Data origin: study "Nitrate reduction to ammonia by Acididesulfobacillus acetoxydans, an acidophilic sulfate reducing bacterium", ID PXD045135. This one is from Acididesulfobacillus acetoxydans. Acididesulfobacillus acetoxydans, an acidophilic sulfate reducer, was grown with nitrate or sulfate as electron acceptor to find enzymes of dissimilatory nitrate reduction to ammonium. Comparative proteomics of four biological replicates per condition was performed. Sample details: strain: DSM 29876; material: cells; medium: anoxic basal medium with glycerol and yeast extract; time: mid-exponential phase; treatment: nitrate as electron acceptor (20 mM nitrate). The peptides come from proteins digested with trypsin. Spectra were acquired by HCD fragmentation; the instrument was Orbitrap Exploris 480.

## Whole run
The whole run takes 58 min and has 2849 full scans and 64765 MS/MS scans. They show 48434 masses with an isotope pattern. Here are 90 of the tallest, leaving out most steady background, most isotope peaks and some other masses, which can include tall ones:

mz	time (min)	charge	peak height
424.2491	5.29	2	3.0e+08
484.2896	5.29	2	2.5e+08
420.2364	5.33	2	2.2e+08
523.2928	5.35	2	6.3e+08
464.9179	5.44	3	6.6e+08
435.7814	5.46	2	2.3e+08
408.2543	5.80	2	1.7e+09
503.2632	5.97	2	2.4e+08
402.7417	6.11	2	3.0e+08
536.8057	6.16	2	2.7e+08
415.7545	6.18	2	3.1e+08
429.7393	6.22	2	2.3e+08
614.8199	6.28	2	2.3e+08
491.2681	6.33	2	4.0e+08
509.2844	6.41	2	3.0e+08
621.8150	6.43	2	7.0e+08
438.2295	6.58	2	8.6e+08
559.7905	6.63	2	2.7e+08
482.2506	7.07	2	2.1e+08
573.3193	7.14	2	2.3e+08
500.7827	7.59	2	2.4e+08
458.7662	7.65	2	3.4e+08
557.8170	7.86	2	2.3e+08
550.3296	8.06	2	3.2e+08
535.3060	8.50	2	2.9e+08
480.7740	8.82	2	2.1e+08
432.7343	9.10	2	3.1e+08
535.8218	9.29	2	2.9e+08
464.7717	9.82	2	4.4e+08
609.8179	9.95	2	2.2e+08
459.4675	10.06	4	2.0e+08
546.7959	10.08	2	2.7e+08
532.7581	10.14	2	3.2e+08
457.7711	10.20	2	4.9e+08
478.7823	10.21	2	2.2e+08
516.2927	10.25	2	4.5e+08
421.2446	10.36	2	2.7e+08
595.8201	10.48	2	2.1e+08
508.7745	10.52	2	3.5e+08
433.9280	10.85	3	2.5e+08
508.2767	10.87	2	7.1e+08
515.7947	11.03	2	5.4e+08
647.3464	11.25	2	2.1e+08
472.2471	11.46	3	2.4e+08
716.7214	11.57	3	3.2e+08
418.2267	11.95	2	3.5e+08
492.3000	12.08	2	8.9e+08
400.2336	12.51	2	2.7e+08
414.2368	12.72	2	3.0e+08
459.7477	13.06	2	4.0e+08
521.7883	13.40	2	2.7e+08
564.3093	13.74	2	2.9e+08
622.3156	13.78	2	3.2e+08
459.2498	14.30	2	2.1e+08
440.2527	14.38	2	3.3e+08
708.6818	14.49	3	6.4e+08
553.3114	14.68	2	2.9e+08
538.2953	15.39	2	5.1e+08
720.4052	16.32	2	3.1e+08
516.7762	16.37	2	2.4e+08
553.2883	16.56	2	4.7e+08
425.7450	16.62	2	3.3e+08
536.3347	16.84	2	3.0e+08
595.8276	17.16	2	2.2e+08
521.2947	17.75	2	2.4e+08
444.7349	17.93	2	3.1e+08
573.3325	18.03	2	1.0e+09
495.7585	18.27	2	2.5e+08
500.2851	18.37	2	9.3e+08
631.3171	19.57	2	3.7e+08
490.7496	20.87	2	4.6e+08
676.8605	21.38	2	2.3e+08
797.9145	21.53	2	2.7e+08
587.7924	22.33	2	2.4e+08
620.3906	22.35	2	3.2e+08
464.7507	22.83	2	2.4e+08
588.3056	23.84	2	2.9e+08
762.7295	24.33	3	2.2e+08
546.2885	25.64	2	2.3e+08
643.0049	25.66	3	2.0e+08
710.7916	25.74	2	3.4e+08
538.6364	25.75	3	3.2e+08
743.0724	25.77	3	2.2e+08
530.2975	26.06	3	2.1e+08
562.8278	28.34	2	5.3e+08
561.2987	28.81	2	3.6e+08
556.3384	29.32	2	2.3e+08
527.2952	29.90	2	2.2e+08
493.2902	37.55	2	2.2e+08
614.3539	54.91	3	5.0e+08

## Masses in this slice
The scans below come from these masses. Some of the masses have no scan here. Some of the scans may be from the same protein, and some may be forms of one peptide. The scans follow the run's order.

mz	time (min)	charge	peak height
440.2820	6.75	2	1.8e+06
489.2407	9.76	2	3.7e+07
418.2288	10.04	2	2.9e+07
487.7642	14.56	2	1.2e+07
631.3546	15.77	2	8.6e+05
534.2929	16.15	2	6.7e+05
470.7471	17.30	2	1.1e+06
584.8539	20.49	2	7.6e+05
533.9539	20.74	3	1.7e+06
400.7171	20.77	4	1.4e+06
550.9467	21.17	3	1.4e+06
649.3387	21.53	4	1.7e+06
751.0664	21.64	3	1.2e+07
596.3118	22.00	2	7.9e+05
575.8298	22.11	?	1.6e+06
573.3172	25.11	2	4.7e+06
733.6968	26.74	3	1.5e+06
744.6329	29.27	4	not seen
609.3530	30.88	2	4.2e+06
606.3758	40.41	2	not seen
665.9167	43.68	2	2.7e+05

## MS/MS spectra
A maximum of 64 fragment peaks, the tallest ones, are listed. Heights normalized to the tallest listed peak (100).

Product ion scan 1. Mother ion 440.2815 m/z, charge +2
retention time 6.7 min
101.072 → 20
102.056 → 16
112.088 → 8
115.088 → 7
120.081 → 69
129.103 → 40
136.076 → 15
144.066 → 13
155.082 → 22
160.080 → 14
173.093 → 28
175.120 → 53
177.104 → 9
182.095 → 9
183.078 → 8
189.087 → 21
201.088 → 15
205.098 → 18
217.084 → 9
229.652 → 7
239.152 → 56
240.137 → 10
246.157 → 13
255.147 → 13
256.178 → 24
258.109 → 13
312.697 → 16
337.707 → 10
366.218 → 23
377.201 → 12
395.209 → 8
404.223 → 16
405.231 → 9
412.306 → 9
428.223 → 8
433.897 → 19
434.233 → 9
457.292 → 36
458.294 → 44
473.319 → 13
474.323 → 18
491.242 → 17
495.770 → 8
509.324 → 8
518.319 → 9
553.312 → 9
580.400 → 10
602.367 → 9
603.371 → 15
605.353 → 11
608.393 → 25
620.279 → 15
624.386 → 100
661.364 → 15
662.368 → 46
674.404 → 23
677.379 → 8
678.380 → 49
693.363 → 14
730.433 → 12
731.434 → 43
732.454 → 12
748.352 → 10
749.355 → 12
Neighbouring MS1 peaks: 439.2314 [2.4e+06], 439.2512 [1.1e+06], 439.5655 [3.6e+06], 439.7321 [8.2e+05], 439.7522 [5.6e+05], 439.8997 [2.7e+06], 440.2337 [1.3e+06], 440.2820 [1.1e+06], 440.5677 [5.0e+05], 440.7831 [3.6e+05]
Candidate sequences:
1. VRPGVVPR [0.90]
From: Pyridoxal phosphate homeostasis protein (DEACI_0174, A0A8S0VYB7)
Fragment matches: y1 +R at 175.120 | y6 at 624.386 | y6++ at 312.697 | b2 +VR at 256.178 | b5 +PGV at 509.324 | b6 +V at 608.393 | y2-NH3 at 255.147 | b2-NH3 at 239.152 | b5-H2O++ at 246.157 | a6 at 580.400 | imm R-NH3 at 112.088

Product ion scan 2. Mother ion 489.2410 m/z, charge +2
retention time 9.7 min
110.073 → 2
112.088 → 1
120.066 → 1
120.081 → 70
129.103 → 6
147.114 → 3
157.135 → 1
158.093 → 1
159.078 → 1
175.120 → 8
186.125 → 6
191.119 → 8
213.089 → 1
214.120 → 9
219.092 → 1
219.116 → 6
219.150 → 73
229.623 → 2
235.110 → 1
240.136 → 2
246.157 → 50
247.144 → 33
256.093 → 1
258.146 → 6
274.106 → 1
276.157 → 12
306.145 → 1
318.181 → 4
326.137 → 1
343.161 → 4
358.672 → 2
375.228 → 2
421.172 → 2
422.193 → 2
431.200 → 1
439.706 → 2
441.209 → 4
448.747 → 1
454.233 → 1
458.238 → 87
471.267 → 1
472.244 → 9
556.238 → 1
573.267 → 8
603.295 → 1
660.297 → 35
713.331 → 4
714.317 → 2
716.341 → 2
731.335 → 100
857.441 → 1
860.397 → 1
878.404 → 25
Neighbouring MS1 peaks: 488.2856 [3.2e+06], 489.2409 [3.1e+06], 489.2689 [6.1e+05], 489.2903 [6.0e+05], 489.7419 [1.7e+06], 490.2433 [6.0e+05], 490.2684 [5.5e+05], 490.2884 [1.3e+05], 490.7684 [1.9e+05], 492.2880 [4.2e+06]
Candidate sequences:
1. VFASDPDAR [0.99]
From: 3-isopropylmalate dehydratase large subunit (leuC, A0A8S0XXE3)
Fragment matches: y1 +R at 175.120 | y2 +A at 246.157 | y4 +PD at 458.238 | y4++ at 229.623 | y5 +D at 573.267 | y6 +S at 660.297 | y7 +A at 731.335 | y8 +F at 878.404 | y8++ at 439.706 | b2 +VF at 247.144 | b3 +A at 318.181 | y1-NH3 at 158.093 | y4-NH3 at 441.209 | y5-NH3 at 556.238 | y7-H2O at 713.331 | y8-H2O at 860.397 | b7-H2O at 714.317 | a2 at 219.150 | AS internal at 159.078 | FA-CO internal at 191.119 | DP internal at 213.089 | FA internal at 219.116 | ASD-H2O internal at 256.093 | ASD internal at 274.106 | FAS internal at 306.145 | FASD internal at 421.172 | imm R-NH3 at 112.088 | imm F at 120.081

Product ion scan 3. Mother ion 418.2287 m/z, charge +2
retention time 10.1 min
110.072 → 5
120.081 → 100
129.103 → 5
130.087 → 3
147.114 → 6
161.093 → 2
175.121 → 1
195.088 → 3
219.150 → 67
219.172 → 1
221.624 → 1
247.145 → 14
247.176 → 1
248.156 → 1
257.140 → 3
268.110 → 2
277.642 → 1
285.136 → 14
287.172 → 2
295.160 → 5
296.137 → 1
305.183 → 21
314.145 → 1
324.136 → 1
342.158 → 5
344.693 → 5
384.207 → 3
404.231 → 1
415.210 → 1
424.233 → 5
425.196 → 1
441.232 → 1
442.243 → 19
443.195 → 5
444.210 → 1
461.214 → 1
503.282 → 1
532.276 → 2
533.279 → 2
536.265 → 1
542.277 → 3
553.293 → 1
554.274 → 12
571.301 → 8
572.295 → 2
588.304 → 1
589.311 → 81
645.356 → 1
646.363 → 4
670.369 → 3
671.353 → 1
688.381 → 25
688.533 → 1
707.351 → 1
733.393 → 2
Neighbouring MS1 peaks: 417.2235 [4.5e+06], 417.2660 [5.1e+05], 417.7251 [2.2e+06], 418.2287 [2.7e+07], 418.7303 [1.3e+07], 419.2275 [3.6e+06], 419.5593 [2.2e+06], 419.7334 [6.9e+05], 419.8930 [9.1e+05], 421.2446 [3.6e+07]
Candidate sequences:
1. FVFHGTK [0.99]
From: 3-isopropylmalate dehydratase large subunit (leuC, A0A8S0XXE3)
Fragment matches: y1 +K at 147.114 | y3 +GT at 305.183 | y4 +H at 442.243 | y4++ at 221.624 | y5 +F at 589.311 | y5++ at 295.160 | y6 +V at 688.381 | y6++ at 344.693 | b2 +FV at 247.145 | y1-H2O at 129.103 | y1-NH3 at 130.087 | y3-H2O at 287.172 | y4-H2O at 424.233 | y5-H2O at 571.301 | y6-H2O at 670.369 | y6-NH3 at 671.353 | a2 at 219.150 | HG internal at 195.088 | FH-CO internal at 257.140 | FH internal at 285.136 | HGT internal at 296.137 | FHG internal at 342.158 | VFH internal at 384.207 | imm H at 110.072 | imm F at 120.081

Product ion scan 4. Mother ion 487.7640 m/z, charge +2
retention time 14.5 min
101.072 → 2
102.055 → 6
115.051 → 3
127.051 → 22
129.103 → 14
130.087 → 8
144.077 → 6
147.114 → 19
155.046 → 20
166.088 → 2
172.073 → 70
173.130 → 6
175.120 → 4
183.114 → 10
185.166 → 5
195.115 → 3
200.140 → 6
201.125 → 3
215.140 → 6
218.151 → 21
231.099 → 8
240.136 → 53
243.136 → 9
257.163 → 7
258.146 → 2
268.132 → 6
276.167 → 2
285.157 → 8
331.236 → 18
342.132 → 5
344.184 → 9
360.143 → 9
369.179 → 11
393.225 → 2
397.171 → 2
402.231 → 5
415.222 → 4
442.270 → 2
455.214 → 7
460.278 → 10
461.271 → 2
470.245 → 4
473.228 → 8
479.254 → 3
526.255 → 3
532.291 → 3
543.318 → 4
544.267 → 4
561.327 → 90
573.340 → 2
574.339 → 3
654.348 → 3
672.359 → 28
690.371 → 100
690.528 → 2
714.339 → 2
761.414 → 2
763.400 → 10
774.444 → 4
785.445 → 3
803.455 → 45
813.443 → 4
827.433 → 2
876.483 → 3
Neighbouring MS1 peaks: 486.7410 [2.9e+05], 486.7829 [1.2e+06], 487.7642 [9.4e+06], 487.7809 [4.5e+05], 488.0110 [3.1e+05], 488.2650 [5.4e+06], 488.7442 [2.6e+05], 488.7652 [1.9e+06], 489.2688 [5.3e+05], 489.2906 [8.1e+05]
Candidate sequences:
1. GNIETELAK [0.99]
From: Phosphomethylpyrimidine synthase (DEACI_0774, A0A8S0WLQ3)
Fragment matches: y1 +K at 147.114 | y2 +A at 218.151 | y3 +L at 331.236 | y4 +E at 460.278 | y5 +T at 561.327 | y6 +E at 690.371 | y7 +I at 803.455 | y7++ at 402.231 | b2 +GN at 172.073 | b3 +I at 285.157 | y1-H2O at 129.103 | y1-NH3 at 130.087 | y2-H2O at 200.140 | y2-NH3 at 201.125 | y4-H2O at 442.270 | y5-H2O at 543.318 | y6-H2O at 672.359 | y7-H2O at 785.445 | y7-H2O++ at 393.225 | b2-NH3 at 155.046 | b3-NH3 at 268.132 | b4-NH3 at 397.171 | a2 at 144.077 | a3 at 257.163 | precursor-NH3++ at 479.254 | IE-CO internal at 215.140 | ET internal at 231.099 | IE internal at 243.136 | ETE-H2O internal at 342.132 | IET internal at 344.184 | ETE internal at 360.143 | TELA internal at 415.222 | IETE internal at 473.228 | imm E at 102.055

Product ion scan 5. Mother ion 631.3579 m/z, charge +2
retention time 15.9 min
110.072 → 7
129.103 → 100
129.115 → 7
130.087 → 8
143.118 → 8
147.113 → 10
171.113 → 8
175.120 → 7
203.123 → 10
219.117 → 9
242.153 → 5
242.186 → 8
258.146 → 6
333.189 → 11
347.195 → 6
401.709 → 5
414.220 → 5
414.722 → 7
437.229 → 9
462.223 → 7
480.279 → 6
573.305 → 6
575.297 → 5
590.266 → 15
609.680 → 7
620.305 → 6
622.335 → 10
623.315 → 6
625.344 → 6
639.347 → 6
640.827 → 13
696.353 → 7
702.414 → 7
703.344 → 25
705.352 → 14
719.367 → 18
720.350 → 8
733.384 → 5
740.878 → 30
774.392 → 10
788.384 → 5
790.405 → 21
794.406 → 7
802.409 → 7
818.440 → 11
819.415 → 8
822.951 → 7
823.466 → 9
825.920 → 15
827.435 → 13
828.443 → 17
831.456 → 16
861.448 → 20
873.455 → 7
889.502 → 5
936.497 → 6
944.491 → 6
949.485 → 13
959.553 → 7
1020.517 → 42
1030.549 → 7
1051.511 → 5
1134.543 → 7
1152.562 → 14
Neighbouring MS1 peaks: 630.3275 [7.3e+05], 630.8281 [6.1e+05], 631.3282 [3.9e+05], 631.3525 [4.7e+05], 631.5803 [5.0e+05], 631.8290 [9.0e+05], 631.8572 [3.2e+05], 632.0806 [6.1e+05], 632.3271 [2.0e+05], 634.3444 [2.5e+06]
Candidate sequences:
1. LKAMVASLDGTR [0.99]
From: Porphobilinogen deaminase (hemC, A0A8S0W8D1)
Fragment matches: y1 +R at 175.120 | y3 +GT at 333.189 | y7 at 719.367 | y8 +V at 818.440 | y9 +M at 949.485 | y10 +A at 1020.517 | b2 +LK at 242.186 | imm R at 129.115

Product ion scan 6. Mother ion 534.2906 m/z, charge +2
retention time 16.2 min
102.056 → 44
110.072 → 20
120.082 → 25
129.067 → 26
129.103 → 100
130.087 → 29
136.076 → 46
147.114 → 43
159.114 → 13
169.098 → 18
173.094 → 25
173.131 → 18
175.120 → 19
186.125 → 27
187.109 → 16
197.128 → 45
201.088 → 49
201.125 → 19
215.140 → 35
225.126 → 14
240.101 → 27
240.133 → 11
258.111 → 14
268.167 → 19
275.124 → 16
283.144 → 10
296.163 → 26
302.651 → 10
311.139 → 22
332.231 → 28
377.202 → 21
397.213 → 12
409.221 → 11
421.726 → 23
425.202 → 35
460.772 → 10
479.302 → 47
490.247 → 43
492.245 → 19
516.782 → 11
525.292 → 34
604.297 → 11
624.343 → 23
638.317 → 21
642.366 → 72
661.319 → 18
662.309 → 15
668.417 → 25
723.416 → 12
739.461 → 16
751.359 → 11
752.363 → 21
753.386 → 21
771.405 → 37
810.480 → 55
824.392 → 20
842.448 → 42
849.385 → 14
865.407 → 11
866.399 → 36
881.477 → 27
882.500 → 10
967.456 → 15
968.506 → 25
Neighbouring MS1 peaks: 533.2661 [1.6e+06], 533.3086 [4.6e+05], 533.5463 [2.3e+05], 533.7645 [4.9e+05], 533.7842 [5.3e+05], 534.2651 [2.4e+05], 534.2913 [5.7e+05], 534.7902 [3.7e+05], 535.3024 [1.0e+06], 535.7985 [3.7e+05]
Candidate sequences:
1. VSASVGLYGSK [0.98]
From: Phosphomethylpyrimidine synthase (DEACI_0774, A0A8S0WLQ3)
Fragment matches: y1 +K at 147.114 | y6 at 624.343 | y7 +V at 723.416 | y9 +AS at 881.477 | y10 +S at 968.506 | b2 +VS at 187.109 | y1-H2O at 129.103 | y1-NH3 at 130.087 | y8-NH3++ at 397.213 | b2-H2O at 169.098 | b3-H2O at 240.133 | a2 at 159.114 | precursor-H2O++ at 525.292 | imm Y at 136.076

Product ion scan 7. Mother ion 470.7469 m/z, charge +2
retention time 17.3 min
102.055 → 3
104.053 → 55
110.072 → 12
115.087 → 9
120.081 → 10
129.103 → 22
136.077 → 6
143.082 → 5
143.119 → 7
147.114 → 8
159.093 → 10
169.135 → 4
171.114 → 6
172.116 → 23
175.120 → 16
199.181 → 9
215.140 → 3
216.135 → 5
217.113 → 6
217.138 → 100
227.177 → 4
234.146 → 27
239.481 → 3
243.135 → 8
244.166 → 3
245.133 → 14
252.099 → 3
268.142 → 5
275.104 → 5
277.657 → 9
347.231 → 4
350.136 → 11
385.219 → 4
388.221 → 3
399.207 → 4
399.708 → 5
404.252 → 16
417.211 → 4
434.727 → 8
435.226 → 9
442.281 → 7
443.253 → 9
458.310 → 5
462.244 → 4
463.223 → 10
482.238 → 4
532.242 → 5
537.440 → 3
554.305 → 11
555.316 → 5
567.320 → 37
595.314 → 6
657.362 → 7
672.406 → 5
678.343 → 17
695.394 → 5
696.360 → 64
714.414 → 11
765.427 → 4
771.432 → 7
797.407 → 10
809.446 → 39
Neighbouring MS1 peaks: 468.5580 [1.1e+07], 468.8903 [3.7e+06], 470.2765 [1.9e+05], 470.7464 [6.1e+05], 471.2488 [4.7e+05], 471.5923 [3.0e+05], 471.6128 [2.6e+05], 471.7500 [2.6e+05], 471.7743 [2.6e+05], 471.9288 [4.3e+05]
Candidate sequences:
1. MLEYGISK [0.99]
From: Transposase (DEACI_3332, A0A8S0VY61)
Fragment matches: y1 +K at 147.114 | y2 +S at 234.146 | y3 +I at 347.231 | y4 +G at 404.252 | y5 +Y at 567.320 | y6 +E at 696.360 | y7 +L at 809.446 | b2 +ML at 245.133 | y1-H2O at 129.103 | y2-H2O at 216.135 | y6-H2O at 678.343 | a2 at 217.138 | GI-CO internal at 143.119 | GI internal at 171.114 | LE-CO internal at 215.140 | LE internal at 243.135 | EYG internal at 350.136 | LEYG internal at 463.223 | imm E at 102.055 | imm M at 104.053 | imm Y at 136.077

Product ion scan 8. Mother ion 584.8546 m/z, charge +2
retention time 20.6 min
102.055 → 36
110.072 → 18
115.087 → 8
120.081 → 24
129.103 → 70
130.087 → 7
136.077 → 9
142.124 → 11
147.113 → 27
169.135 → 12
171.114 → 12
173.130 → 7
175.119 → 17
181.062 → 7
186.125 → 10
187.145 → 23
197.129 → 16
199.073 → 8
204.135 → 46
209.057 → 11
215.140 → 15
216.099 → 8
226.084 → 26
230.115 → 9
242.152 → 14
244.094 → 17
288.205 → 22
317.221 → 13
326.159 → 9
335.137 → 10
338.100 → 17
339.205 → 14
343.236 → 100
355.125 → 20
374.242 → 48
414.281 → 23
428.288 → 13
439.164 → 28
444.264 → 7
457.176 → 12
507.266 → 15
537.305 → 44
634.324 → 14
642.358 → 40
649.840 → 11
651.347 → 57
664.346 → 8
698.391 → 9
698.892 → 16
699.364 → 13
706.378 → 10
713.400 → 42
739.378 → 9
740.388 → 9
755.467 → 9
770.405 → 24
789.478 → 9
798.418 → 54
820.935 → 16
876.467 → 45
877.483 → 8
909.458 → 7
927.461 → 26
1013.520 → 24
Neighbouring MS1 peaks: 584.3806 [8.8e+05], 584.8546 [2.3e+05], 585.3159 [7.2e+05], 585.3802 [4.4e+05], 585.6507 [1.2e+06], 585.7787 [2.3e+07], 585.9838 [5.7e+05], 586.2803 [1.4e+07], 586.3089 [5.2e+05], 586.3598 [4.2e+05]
Candidate sequences:
1. GDKILDVPLAK [0.90]
From: Porphobilinogen deaminase (hemC, A0A8S0W8D1)
Fragment matches: y1 +K at 147.113 | y4 +PLA at 428.288 | y7 +LDV at 755.467 | b6 at 642.358 | y1-H2O at 129.103 | y1-NH3 at 130.087
Looks chimeric with: ENEFNYGLGK, 2+, precursor 585.78. Ions: y2 at 204.135 | b2 at 244.094 | y3 at 317.221 | y4 at 374.242 | y5 at 537.305 | y6 at 651.347 | y7 at 798.418 | y8 at 927.461

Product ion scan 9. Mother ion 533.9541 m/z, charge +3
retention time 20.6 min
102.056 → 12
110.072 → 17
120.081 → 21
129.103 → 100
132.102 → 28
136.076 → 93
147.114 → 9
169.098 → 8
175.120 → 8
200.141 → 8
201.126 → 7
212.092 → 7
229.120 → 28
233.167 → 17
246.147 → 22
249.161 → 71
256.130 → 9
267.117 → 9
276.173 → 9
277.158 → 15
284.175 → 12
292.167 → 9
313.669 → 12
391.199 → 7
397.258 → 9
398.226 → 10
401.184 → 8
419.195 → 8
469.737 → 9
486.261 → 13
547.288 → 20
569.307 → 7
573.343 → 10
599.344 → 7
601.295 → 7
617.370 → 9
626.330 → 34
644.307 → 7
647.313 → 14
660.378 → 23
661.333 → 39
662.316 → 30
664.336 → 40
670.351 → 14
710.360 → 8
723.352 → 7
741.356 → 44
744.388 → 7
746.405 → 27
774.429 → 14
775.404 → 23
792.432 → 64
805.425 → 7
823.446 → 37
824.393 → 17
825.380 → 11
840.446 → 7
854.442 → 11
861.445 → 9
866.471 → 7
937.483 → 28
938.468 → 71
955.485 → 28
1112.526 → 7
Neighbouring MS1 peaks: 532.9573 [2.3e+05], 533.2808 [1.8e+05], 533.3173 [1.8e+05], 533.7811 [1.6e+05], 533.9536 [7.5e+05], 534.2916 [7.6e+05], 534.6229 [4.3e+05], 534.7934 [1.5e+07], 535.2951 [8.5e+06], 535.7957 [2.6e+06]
Candidate sequences:
1. LFKVEEIDGGDLHK [0.99]
From: Transposase (DEACI_3332, A0A8S0VY61)
Fragment matches: y1 +K at 147.114 | y2 +H at 284.175 | y3 +L at 397.258 | y5 +GD at 569.307 | y6 +G at 626.330 | y6++ at 313.669 | y7 +D at 741.356 | y8 +I at 854.442 | y10 +EE at 1112.526 | y12++ +KV at 670.351 | b5 at 617.370 | b6 +E at 746.405 | y1-H2O at 129.103 | y7-H2O at 723.352 | a2 at 233.167 | KVEE internal at 486.261 | imm E at 102.056 | imm H at 110.072 | imm F at 120.081
Looks chimeric with: LYKPASYNL, 2+, precursor 534.80. Ions: y1 at 132.102 | y2 at 246.147 | b2 at 277.158 | b5 at 573.343 | b6 at 660.378 | y6 at 664.336 | y7 at 792.432 | b7 at 823.446 | b8 at 937.483

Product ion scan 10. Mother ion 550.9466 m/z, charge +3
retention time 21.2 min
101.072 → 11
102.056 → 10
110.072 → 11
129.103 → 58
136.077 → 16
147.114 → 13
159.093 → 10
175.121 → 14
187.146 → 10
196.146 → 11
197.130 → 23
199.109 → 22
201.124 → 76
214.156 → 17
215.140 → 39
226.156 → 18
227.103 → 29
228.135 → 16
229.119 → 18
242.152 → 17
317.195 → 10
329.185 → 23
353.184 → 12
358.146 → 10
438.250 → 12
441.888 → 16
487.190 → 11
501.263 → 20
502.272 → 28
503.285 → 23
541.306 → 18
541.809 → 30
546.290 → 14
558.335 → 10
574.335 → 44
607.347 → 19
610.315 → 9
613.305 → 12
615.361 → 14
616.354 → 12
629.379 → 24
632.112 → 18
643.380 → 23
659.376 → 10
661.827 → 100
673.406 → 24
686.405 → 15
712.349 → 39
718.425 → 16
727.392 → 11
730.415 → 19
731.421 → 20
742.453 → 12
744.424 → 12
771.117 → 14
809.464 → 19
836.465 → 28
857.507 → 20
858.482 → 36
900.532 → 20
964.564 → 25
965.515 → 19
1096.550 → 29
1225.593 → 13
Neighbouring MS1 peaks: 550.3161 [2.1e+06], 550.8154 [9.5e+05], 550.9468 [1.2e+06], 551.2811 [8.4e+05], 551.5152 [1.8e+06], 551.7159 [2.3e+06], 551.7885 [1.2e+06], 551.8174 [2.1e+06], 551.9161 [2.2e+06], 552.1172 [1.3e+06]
Candidate sequences:
1. GGITPEMEYVAAREK [0.99]
From: Phosphomethylpyrimidine synthase (DEACI_0774, A0A8S0WLQ3)
Fragment matches: y1 +K at 147.114 | y4 +ARE at 503.285 | y5 +A at 574.335 | y6 +V at 673.406 | y7 +Y at 836.465 | y8 +E at 965.515 | y9 +M at 1096.550 | y10 +E at 1225.593 | y10++ at 613.305 | y11++ +P at 661.827 | y12++ +T at 712.349 | b3 +GGI at 228.135 | b4 +T at 329.185 | y1-H2O at 129.103 | VAA internal at 242.152 | PEM internal at 358.146 | PEME internal at 487.190 | imm E at 102.056 | imm Y at 136.077

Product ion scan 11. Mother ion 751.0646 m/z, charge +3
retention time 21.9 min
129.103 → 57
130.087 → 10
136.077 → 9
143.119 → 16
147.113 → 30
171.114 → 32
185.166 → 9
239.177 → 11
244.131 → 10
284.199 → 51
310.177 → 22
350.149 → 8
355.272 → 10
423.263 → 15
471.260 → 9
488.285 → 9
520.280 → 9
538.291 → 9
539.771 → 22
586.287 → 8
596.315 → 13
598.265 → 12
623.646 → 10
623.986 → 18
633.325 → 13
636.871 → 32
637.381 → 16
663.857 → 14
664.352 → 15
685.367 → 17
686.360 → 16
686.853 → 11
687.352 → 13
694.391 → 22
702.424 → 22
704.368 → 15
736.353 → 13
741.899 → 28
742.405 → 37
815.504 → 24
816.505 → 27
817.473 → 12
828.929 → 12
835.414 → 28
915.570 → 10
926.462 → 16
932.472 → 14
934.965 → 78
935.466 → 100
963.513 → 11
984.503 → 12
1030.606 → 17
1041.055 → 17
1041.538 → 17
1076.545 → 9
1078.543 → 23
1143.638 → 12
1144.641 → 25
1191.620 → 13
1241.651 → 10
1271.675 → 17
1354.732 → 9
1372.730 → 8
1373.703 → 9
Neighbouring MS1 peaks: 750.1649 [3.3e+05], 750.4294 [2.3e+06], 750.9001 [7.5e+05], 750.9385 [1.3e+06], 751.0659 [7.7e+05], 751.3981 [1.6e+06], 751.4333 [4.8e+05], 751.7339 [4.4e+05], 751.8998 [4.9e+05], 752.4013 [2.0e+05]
Candidate sequences:
1. VALVPDHFTPNKDIASAEQAK [0.99]
From: 3-isopropylmalate dehydratase large subunit (leuC, A0A8S0XXE3)
Fragment matches: y1 +K at 147.113 | y6 at 633.325 | y7 +A at 704.368 | y9 +DI at 932.472 | y12 +PNK at 1271.675 | y13 +T at 1372.730 | y13++ at 686.853 | y15++ +HF at 828.929 | y17++ +PD at 934.965 | y18++ +V at 984.503 | y19++ +L at 1041.055 | y20++ +A at 1076.545 | b2 +VA at 171.114 | b3 +L at 284.199 | b11 at 1191.620 | b11++ at 596.315 | y1-H2O at 129.103 | y1-NH3 at 130.087 | y7-H2O at 686.360 | y17-NH3++ at 926.462 | a2 at 143.119 | PDH internal at 350.149 | NKDI internal at 471.260 | PDHFT internal at 598.265 | y13++ isotope at 687.352 | y17++ isotope at 935.466
Looks chimeric with: MRDSFVVKDLYK, 2+, precursor 750.90. Ions: y2 at 310.177 | y3 at 423.263 | y4 at 538.291 | b6 at 736.353 | b7 at 835.414 | b8 at 963.513 | b9 at 1078.543

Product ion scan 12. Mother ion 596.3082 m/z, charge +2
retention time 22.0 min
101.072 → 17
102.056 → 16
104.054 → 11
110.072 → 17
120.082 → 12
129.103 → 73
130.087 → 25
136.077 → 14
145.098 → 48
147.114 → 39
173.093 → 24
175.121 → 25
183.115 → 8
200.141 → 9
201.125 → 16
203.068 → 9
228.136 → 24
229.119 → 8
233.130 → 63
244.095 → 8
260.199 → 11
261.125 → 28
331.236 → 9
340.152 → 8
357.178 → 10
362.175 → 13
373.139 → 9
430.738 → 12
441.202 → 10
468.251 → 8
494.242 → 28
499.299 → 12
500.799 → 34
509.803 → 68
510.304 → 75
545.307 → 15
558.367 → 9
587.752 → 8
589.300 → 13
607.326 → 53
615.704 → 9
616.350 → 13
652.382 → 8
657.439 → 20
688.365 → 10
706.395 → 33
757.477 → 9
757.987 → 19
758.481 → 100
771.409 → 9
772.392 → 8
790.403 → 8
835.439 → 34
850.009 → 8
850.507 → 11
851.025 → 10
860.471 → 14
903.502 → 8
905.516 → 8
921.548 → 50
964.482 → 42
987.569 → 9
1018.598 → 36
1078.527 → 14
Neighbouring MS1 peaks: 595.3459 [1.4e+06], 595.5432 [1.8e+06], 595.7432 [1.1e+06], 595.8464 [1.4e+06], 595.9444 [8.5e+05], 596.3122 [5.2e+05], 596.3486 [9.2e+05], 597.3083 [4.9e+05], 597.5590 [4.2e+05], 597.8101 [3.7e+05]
Candidate sequences:
1. LNEEVLSMTR [0.99]
From: Transposase (DEACI_3332, A0A8S0VY61)
Fragment matches: y1 +R at 175.121 | y4 +SMT at 494.242 | y5 +L at 607.326 | y6 +V at 706.395 | y7 +E at 835.439 | y8 +E at 964.482 | y9 +N at 1078.527 | b2 +LN at 228.136 | b3 +E at 357.178 | b3-NH3 at 340.152 | a2 at 200.141 | NEE internal at 373.139 | imm E at 102.056 | imm M at 104.054
Looks chimeric with: TAPYTVQVAIK, 2+, precursor 595.85. Ions: y1 at 147.114 | b2 at 173.093 | y2 at 260.199 | y3 at 331.236 | y5 at 558.367 | y7 at 758.481 | y8 at 921.548 | y9 at 1018.598

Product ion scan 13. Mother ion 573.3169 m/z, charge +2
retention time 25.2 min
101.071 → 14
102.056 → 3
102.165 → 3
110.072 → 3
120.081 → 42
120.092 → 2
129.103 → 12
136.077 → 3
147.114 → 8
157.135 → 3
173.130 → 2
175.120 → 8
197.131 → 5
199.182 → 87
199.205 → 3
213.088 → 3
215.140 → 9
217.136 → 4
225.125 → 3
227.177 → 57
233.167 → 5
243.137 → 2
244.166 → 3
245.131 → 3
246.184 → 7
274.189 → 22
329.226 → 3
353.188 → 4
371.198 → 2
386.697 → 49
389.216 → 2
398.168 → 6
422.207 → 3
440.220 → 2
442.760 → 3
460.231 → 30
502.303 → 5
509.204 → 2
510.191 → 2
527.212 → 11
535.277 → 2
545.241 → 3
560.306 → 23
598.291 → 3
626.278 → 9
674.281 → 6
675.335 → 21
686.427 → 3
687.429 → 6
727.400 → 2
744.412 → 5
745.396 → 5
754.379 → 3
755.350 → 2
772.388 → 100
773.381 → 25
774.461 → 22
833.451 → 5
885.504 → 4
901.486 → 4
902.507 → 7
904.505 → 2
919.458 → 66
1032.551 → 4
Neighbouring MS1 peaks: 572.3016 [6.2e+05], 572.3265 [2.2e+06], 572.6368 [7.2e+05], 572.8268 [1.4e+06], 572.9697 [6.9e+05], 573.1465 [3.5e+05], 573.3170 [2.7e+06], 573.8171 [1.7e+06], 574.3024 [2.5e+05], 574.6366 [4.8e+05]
Candidate sequences:
1. LIFPDGQEVK [0.99]
From: Transposase (DEACI_3332, A0A8S0VY61)
Fragment matches: y1 +K at 147.114 | y2 +V at 246.184 | y5 +GQE at 560.306 | y6 +D at 675.335 | y7 +P at 772.388 | y7++ at 386.697 | y8 +F at 919.458 | y8++ at 460.231 | y9 +I at 1032.551 | b2 +LI at 227.177 | y1-H2O at 129.103 | b7-NH3 at 754.379 | a2 at 199.182 | PD internal at 213.088 | FP-CO internal at 217.136 | FP internal at 245.131 | PDGQ internal at 398.168 | PDGQE internal at 527.212 | PDGQEV internal at 626.278 | imm Q at 101.071 | imm E at 102.056 | imm F at 120.081

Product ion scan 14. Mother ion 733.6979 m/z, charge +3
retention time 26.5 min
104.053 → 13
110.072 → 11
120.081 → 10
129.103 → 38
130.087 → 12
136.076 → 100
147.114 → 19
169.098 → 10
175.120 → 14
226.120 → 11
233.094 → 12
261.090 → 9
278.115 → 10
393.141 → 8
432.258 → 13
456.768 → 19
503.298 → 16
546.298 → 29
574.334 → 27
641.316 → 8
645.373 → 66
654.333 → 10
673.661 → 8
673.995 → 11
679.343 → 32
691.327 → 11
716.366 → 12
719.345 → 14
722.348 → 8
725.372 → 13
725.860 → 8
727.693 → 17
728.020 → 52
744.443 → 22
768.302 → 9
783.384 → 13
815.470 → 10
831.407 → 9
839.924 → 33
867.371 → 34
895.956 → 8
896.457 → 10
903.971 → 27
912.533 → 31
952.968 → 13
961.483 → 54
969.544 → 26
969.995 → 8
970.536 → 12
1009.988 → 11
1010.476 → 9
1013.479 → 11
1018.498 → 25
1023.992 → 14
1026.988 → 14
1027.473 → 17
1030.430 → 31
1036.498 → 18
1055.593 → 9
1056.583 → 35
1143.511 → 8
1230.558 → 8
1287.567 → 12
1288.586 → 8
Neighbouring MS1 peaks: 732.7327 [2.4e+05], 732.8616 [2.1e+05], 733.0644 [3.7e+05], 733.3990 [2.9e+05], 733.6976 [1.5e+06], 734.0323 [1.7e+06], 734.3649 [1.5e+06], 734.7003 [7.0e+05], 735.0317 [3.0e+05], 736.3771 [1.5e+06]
Candidate sequences:
1. MGHPESEVYLSGPAVAAASAVR [0.90]
From: 3-isopropylmalate dehydratase large subunit (leuC, A0A8S0XXE3)
Fragment matches: y1 +R at 175.120 | y4 +SAV at 432.258 | y5 +A at 503.298 | y6 +A at 574.334 | y7 +A at 645.373 | y8 +V at 744.443 | y9 +A at 815.470 | y10 +P at 912.533 | y10++ at 456.768 | y11 +G at 969.544 | y12 +S at 1056.583 | b7 at 768.302 | b8 +V at 867.371 | b9 +Y at 1030.430 | b10 +L at 1143.511 | b11 +S at 1230.558 | b12 +G at 1287.567 | precursor-H2O+++ at 727.693 | precursor-NH3+++ at 728.020 | PA internal at 169.098 | GPA internal at 226.120 | imm M at 104.053 | imm H at 110.072 | imm Y at 136.076

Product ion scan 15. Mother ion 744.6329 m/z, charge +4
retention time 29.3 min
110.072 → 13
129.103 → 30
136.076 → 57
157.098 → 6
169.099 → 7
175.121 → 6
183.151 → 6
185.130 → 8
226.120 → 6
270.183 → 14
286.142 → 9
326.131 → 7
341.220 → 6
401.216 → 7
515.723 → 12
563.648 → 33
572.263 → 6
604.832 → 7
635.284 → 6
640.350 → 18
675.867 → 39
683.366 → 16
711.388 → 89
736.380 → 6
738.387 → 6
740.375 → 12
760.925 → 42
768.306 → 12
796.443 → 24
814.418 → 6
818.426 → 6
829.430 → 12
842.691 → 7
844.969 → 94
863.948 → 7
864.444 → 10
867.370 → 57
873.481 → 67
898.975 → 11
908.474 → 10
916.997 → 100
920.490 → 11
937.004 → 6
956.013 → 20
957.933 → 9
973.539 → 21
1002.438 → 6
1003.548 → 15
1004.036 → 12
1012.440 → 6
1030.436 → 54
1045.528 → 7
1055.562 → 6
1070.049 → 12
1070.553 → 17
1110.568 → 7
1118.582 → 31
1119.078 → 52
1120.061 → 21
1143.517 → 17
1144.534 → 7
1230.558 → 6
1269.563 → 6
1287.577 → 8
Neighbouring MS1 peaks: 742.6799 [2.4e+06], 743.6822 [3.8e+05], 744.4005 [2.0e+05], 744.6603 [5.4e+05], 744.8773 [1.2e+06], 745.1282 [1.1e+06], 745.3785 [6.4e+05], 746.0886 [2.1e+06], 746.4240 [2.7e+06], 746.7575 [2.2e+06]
Compared with scan 14, the neutral mass is about 776.43 Da heavier. Shared peaks include scan 14's b7, b8, b9, b10, b11, b12 and y1. Moved by the same mass, divided by the ion's charge: scan 14's y10++ to 844.969 (y17++ here).
Candidate sequences:
1. MGHPESEVYLSGPAVAAASAVRGEISHPR [0.99]
From: 3-isopropylmalate dehydratase large subunit (leuC, A0A8S0XXE3)
Fragment matches: y1 +R at 175.121 | y6 at 738.387 | y11++ at 604.832 | y12++ +A at 640.350 | y13++ +A at 675.867 | y14++ +A at 711.388 | y15++ +V at 760.925 | y16++ +A at 796.443 | y17++ +P at 844.969 | y17+++ at 563.648 | y18++ +G at 873.481 | y19++ +S at 916.997 | y20++ +L at 973.539 | b3 +MGH at 326.131 | b7 at 768.306 | b8 +V at 867.370 | b9 +Y at 1030.436 | b9++ at 515.723 | b10 +L at 1143.517 | b10++ at 572.263 | b11 +S at 1230.558 | b12 +G at 1287.577 | b12-H2O at 1269.563 | b12-H2O++ at 635.284 | a9 at 1002.438 | precursor-NH3++++ at 740.375 | PA internal at 169.099 | GPA internal at 226.120 | imm H at 110.072 | imm Y at 136.076

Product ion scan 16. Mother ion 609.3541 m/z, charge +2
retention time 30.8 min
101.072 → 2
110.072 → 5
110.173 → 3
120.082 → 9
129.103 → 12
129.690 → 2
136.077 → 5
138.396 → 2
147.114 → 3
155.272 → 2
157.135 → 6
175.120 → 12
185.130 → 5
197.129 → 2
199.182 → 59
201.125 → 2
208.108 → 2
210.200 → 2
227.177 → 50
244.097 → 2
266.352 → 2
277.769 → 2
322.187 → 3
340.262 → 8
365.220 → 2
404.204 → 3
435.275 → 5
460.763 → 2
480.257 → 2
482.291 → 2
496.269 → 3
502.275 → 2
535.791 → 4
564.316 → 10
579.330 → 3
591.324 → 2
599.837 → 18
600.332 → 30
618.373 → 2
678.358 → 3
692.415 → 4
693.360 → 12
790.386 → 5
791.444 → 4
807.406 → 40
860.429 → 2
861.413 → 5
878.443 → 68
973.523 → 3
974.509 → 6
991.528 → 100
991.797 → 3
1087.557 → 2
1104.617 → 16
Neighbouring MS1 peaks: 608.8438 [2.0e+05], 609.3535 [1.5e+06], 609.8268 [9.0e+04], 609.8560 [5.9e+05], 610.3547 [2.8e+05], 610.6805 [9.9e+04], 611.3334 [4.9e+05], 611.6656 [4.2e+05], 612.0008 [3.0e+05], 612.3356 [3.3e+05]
Candidate sequences:
1. ILLANEELFR [0.99]
From: Transposase (DEACI_3332, A0A8S0VY61)
Fragment matches: y1 +R at 175.120 | y2 +F at 322.187 | y3 +L at 435.275 | y4 +E at 564.316 | y5 +E at 693.360 | y6 +N at 807.406 | y6++ at 404.204 | y7 +A at 878.443 | y8 +L at 991.528 | y8++ at 496.269 | y9 +L at 1104.617 | b2 +IL at 227.177 | b3 +L at 340.262 | y6-NH3 at 790.386 | y7-H2O at 860.429 | y7-NH3 at 861.413 | y8-H2O at 973.523 | y8-NH3 at 974.509 | a2 at 199.182 | LA-CO internal at 157.135 | LA internal at 185.130 | NE internal at 244.097 | imm F at 120.082

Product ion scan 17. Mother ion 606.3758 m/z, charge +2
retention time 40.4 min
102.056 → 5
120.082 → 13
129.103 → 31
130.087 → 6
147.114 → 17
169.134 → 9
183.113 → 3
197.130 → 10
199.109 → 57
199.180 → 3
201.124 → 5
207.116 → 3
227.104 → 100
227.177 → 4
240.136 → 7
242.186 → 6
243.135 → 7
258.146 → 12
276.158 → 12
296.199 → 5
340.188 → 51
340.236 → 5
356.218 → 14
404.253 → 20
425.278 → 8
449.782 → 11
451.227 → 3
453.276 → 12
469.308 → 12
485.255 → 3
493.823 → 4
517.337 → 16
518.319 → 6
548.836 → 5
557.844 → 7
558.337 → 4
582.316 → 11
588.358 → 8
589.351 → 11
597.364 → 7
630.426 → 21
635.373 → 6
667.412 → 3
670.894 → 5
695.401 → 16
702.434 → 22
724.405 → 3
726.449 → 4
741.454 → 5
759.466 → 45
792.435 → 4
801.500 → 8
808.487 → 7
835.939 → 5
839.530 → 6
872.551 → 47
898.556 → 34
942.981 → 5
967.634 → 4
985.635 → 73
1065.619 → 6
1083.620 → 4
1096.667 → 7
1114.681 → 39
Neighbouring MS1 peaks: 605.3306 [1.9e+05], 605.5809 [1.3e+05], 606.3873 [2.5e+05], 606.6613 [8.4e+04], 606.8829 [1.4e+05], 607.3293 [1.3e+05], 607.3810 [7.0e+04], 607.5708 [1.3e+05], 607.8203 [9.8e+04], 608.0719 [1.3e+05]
Candidate sequences:
1. GPAEVKLLAVSK [0.65]
2. PGAEVKLLAVSK [0.20]
These differ by one swap of neighbours.
From: Pyridoxal phosphate homeostasis protein (DEACI_0174, A0A8S0VYB7), if the peptide is right
Fragment matches for the leading candidate: y1 +K at 147.114 | y4 +AVS at 404.253 | y5 +L at 517.337 | y6 +L at 630.426 | y9++ +EVK at 493.823 | b6 at 582.316 | b7 +L at 695.401 | b8 +L at 808.487 | b11 +AVS at 1065.619 | y1-H2O at 129.103 | y1-NH3 at 130.087 | precursor-H2O++ at 597.364 | imm E at 102.056

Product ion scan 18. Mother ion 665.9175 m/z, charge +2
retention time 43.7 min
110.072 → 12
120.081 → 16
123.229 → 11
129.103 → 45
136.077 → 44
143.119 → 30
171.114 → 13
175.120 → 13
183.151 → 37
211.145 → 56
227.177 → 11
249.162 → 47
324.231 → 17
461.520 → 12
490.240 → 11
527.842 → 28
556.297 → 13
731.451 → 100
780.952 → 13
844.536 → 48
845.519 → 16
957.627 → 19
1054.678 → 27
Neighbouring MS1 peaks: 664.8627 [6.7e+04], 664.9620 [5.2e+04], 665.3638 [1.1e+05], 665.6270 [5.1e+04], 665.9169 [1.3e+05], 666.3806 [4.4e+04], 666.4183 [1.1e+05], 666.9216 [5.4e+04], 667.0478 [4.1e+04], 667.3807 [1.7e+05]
Candidate sequences:
1. LYPLLPLQVFK [0.90]
From: Transposase (DEACI_3332, A0A8S0VY61)
Fragment matches: y6 at 731.451 | y7 +L at 844.536 | y8 +L at 957.627 | y9 +P at 1054.678 | y9++ at 527.842 | y1-H2O at 129.103 | a2 at 249.162 | PL-CO internal at 183.151 | PL internal at 211.145 | LL internal at 227.177 | PLL internal at 324.231 | imm F at 120.081 | imm Y at 136.077

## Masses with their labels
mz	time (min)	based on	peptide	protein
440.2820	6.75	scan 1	VRPGVVPR	Pyridoxal phosphate homeostasis protein (A0A8S0VYB7)
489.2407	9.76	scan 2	VFASDPDAR	leuC
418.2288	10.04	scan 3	FVFHGTK	leuC
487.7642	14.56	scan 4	GNIETELAK	Phosphomethylpyrimidine synthase (A0A8S0WLQ3)
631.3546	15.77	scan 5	LKAMVASLDGTR	hemC
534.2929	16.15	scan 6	VSASVGLYGSK	Phosphomethylpyrimidine synthase (A0A8S0WLQ3)
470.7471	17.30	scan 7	MLEYGISK	Transposase (A0A8S0VY61)
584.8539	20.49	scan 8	GDKILDVPLAK	hemC
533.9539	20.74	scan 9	LFKVEEIDGGDLHK	Transposase (A0A8S0VY61)
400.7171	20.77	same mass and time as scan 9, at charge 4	LFKVEEIDGGDLHK	Transposase (A0A8S0VY61)
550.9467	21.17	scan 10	GGITPEMEYVAAREK	Phosphomethylpyrimidine synthase (A0A8S0WLQ3)
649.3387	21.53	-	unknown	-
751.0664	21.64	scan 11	VALVPDHFTPNKDIASAEQAK	leuC
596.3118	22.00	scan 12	LNEEVLSMTR	Transposase (A0A8S0VY61)
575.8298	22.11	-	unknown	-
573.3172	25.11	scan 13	LIFPDGQEVK	Transposase (A0A8S0VY61)
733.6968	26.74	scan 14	MGHPESEVYLSGPAVAAASAVR	leuC
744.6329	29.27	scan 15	MGHPESEVYLSGPAVAAASAVRGEISHPR	leuC
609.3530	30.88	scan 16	ILLANEELFR	Transposase (A0A8S0VY61)
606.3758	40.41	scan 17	GPAEVKLLAVSK (uncertain)	Pyridoxal phosphate homeostasis protein (A0A8S0VYB7), if the peptide is right
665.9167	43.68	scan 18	LYPLLPLQVFK	Transposase (A0A8S0VY61)

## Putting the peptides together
- Scans 2, 3, 11, 14 and 15: 5 peptides of 3-isopropylmalate dehydratase large subunit (leuC, A0A8S0XXE3). These scans cover residues 60-80, 163-169, 249-257 and 390-418 of its 424 residues.
- Scans 4, 6 and 10: 3 peptides of Phosphomethylpyrimidine synthase (DEACI_0774, A0A8S0WLQ3). These scans cover residues 10-24 and 63-82 of its 432 residues.
- Scans 5 and 8: 2 peptides of Porphobilinogen deaminase (hemC, A0A8S0W8D1). These scans cover residues 43-53 and 257-268 of its 303 residues.
- Scans 7, 9, 12, 13, 16 and 18: 6 peptides of Transposase (DEACI_3332, A0A8S0VY61). These scans cover residues 98-105, 145-154, 175-185, 225-248 and 260-269 of its 334 residues.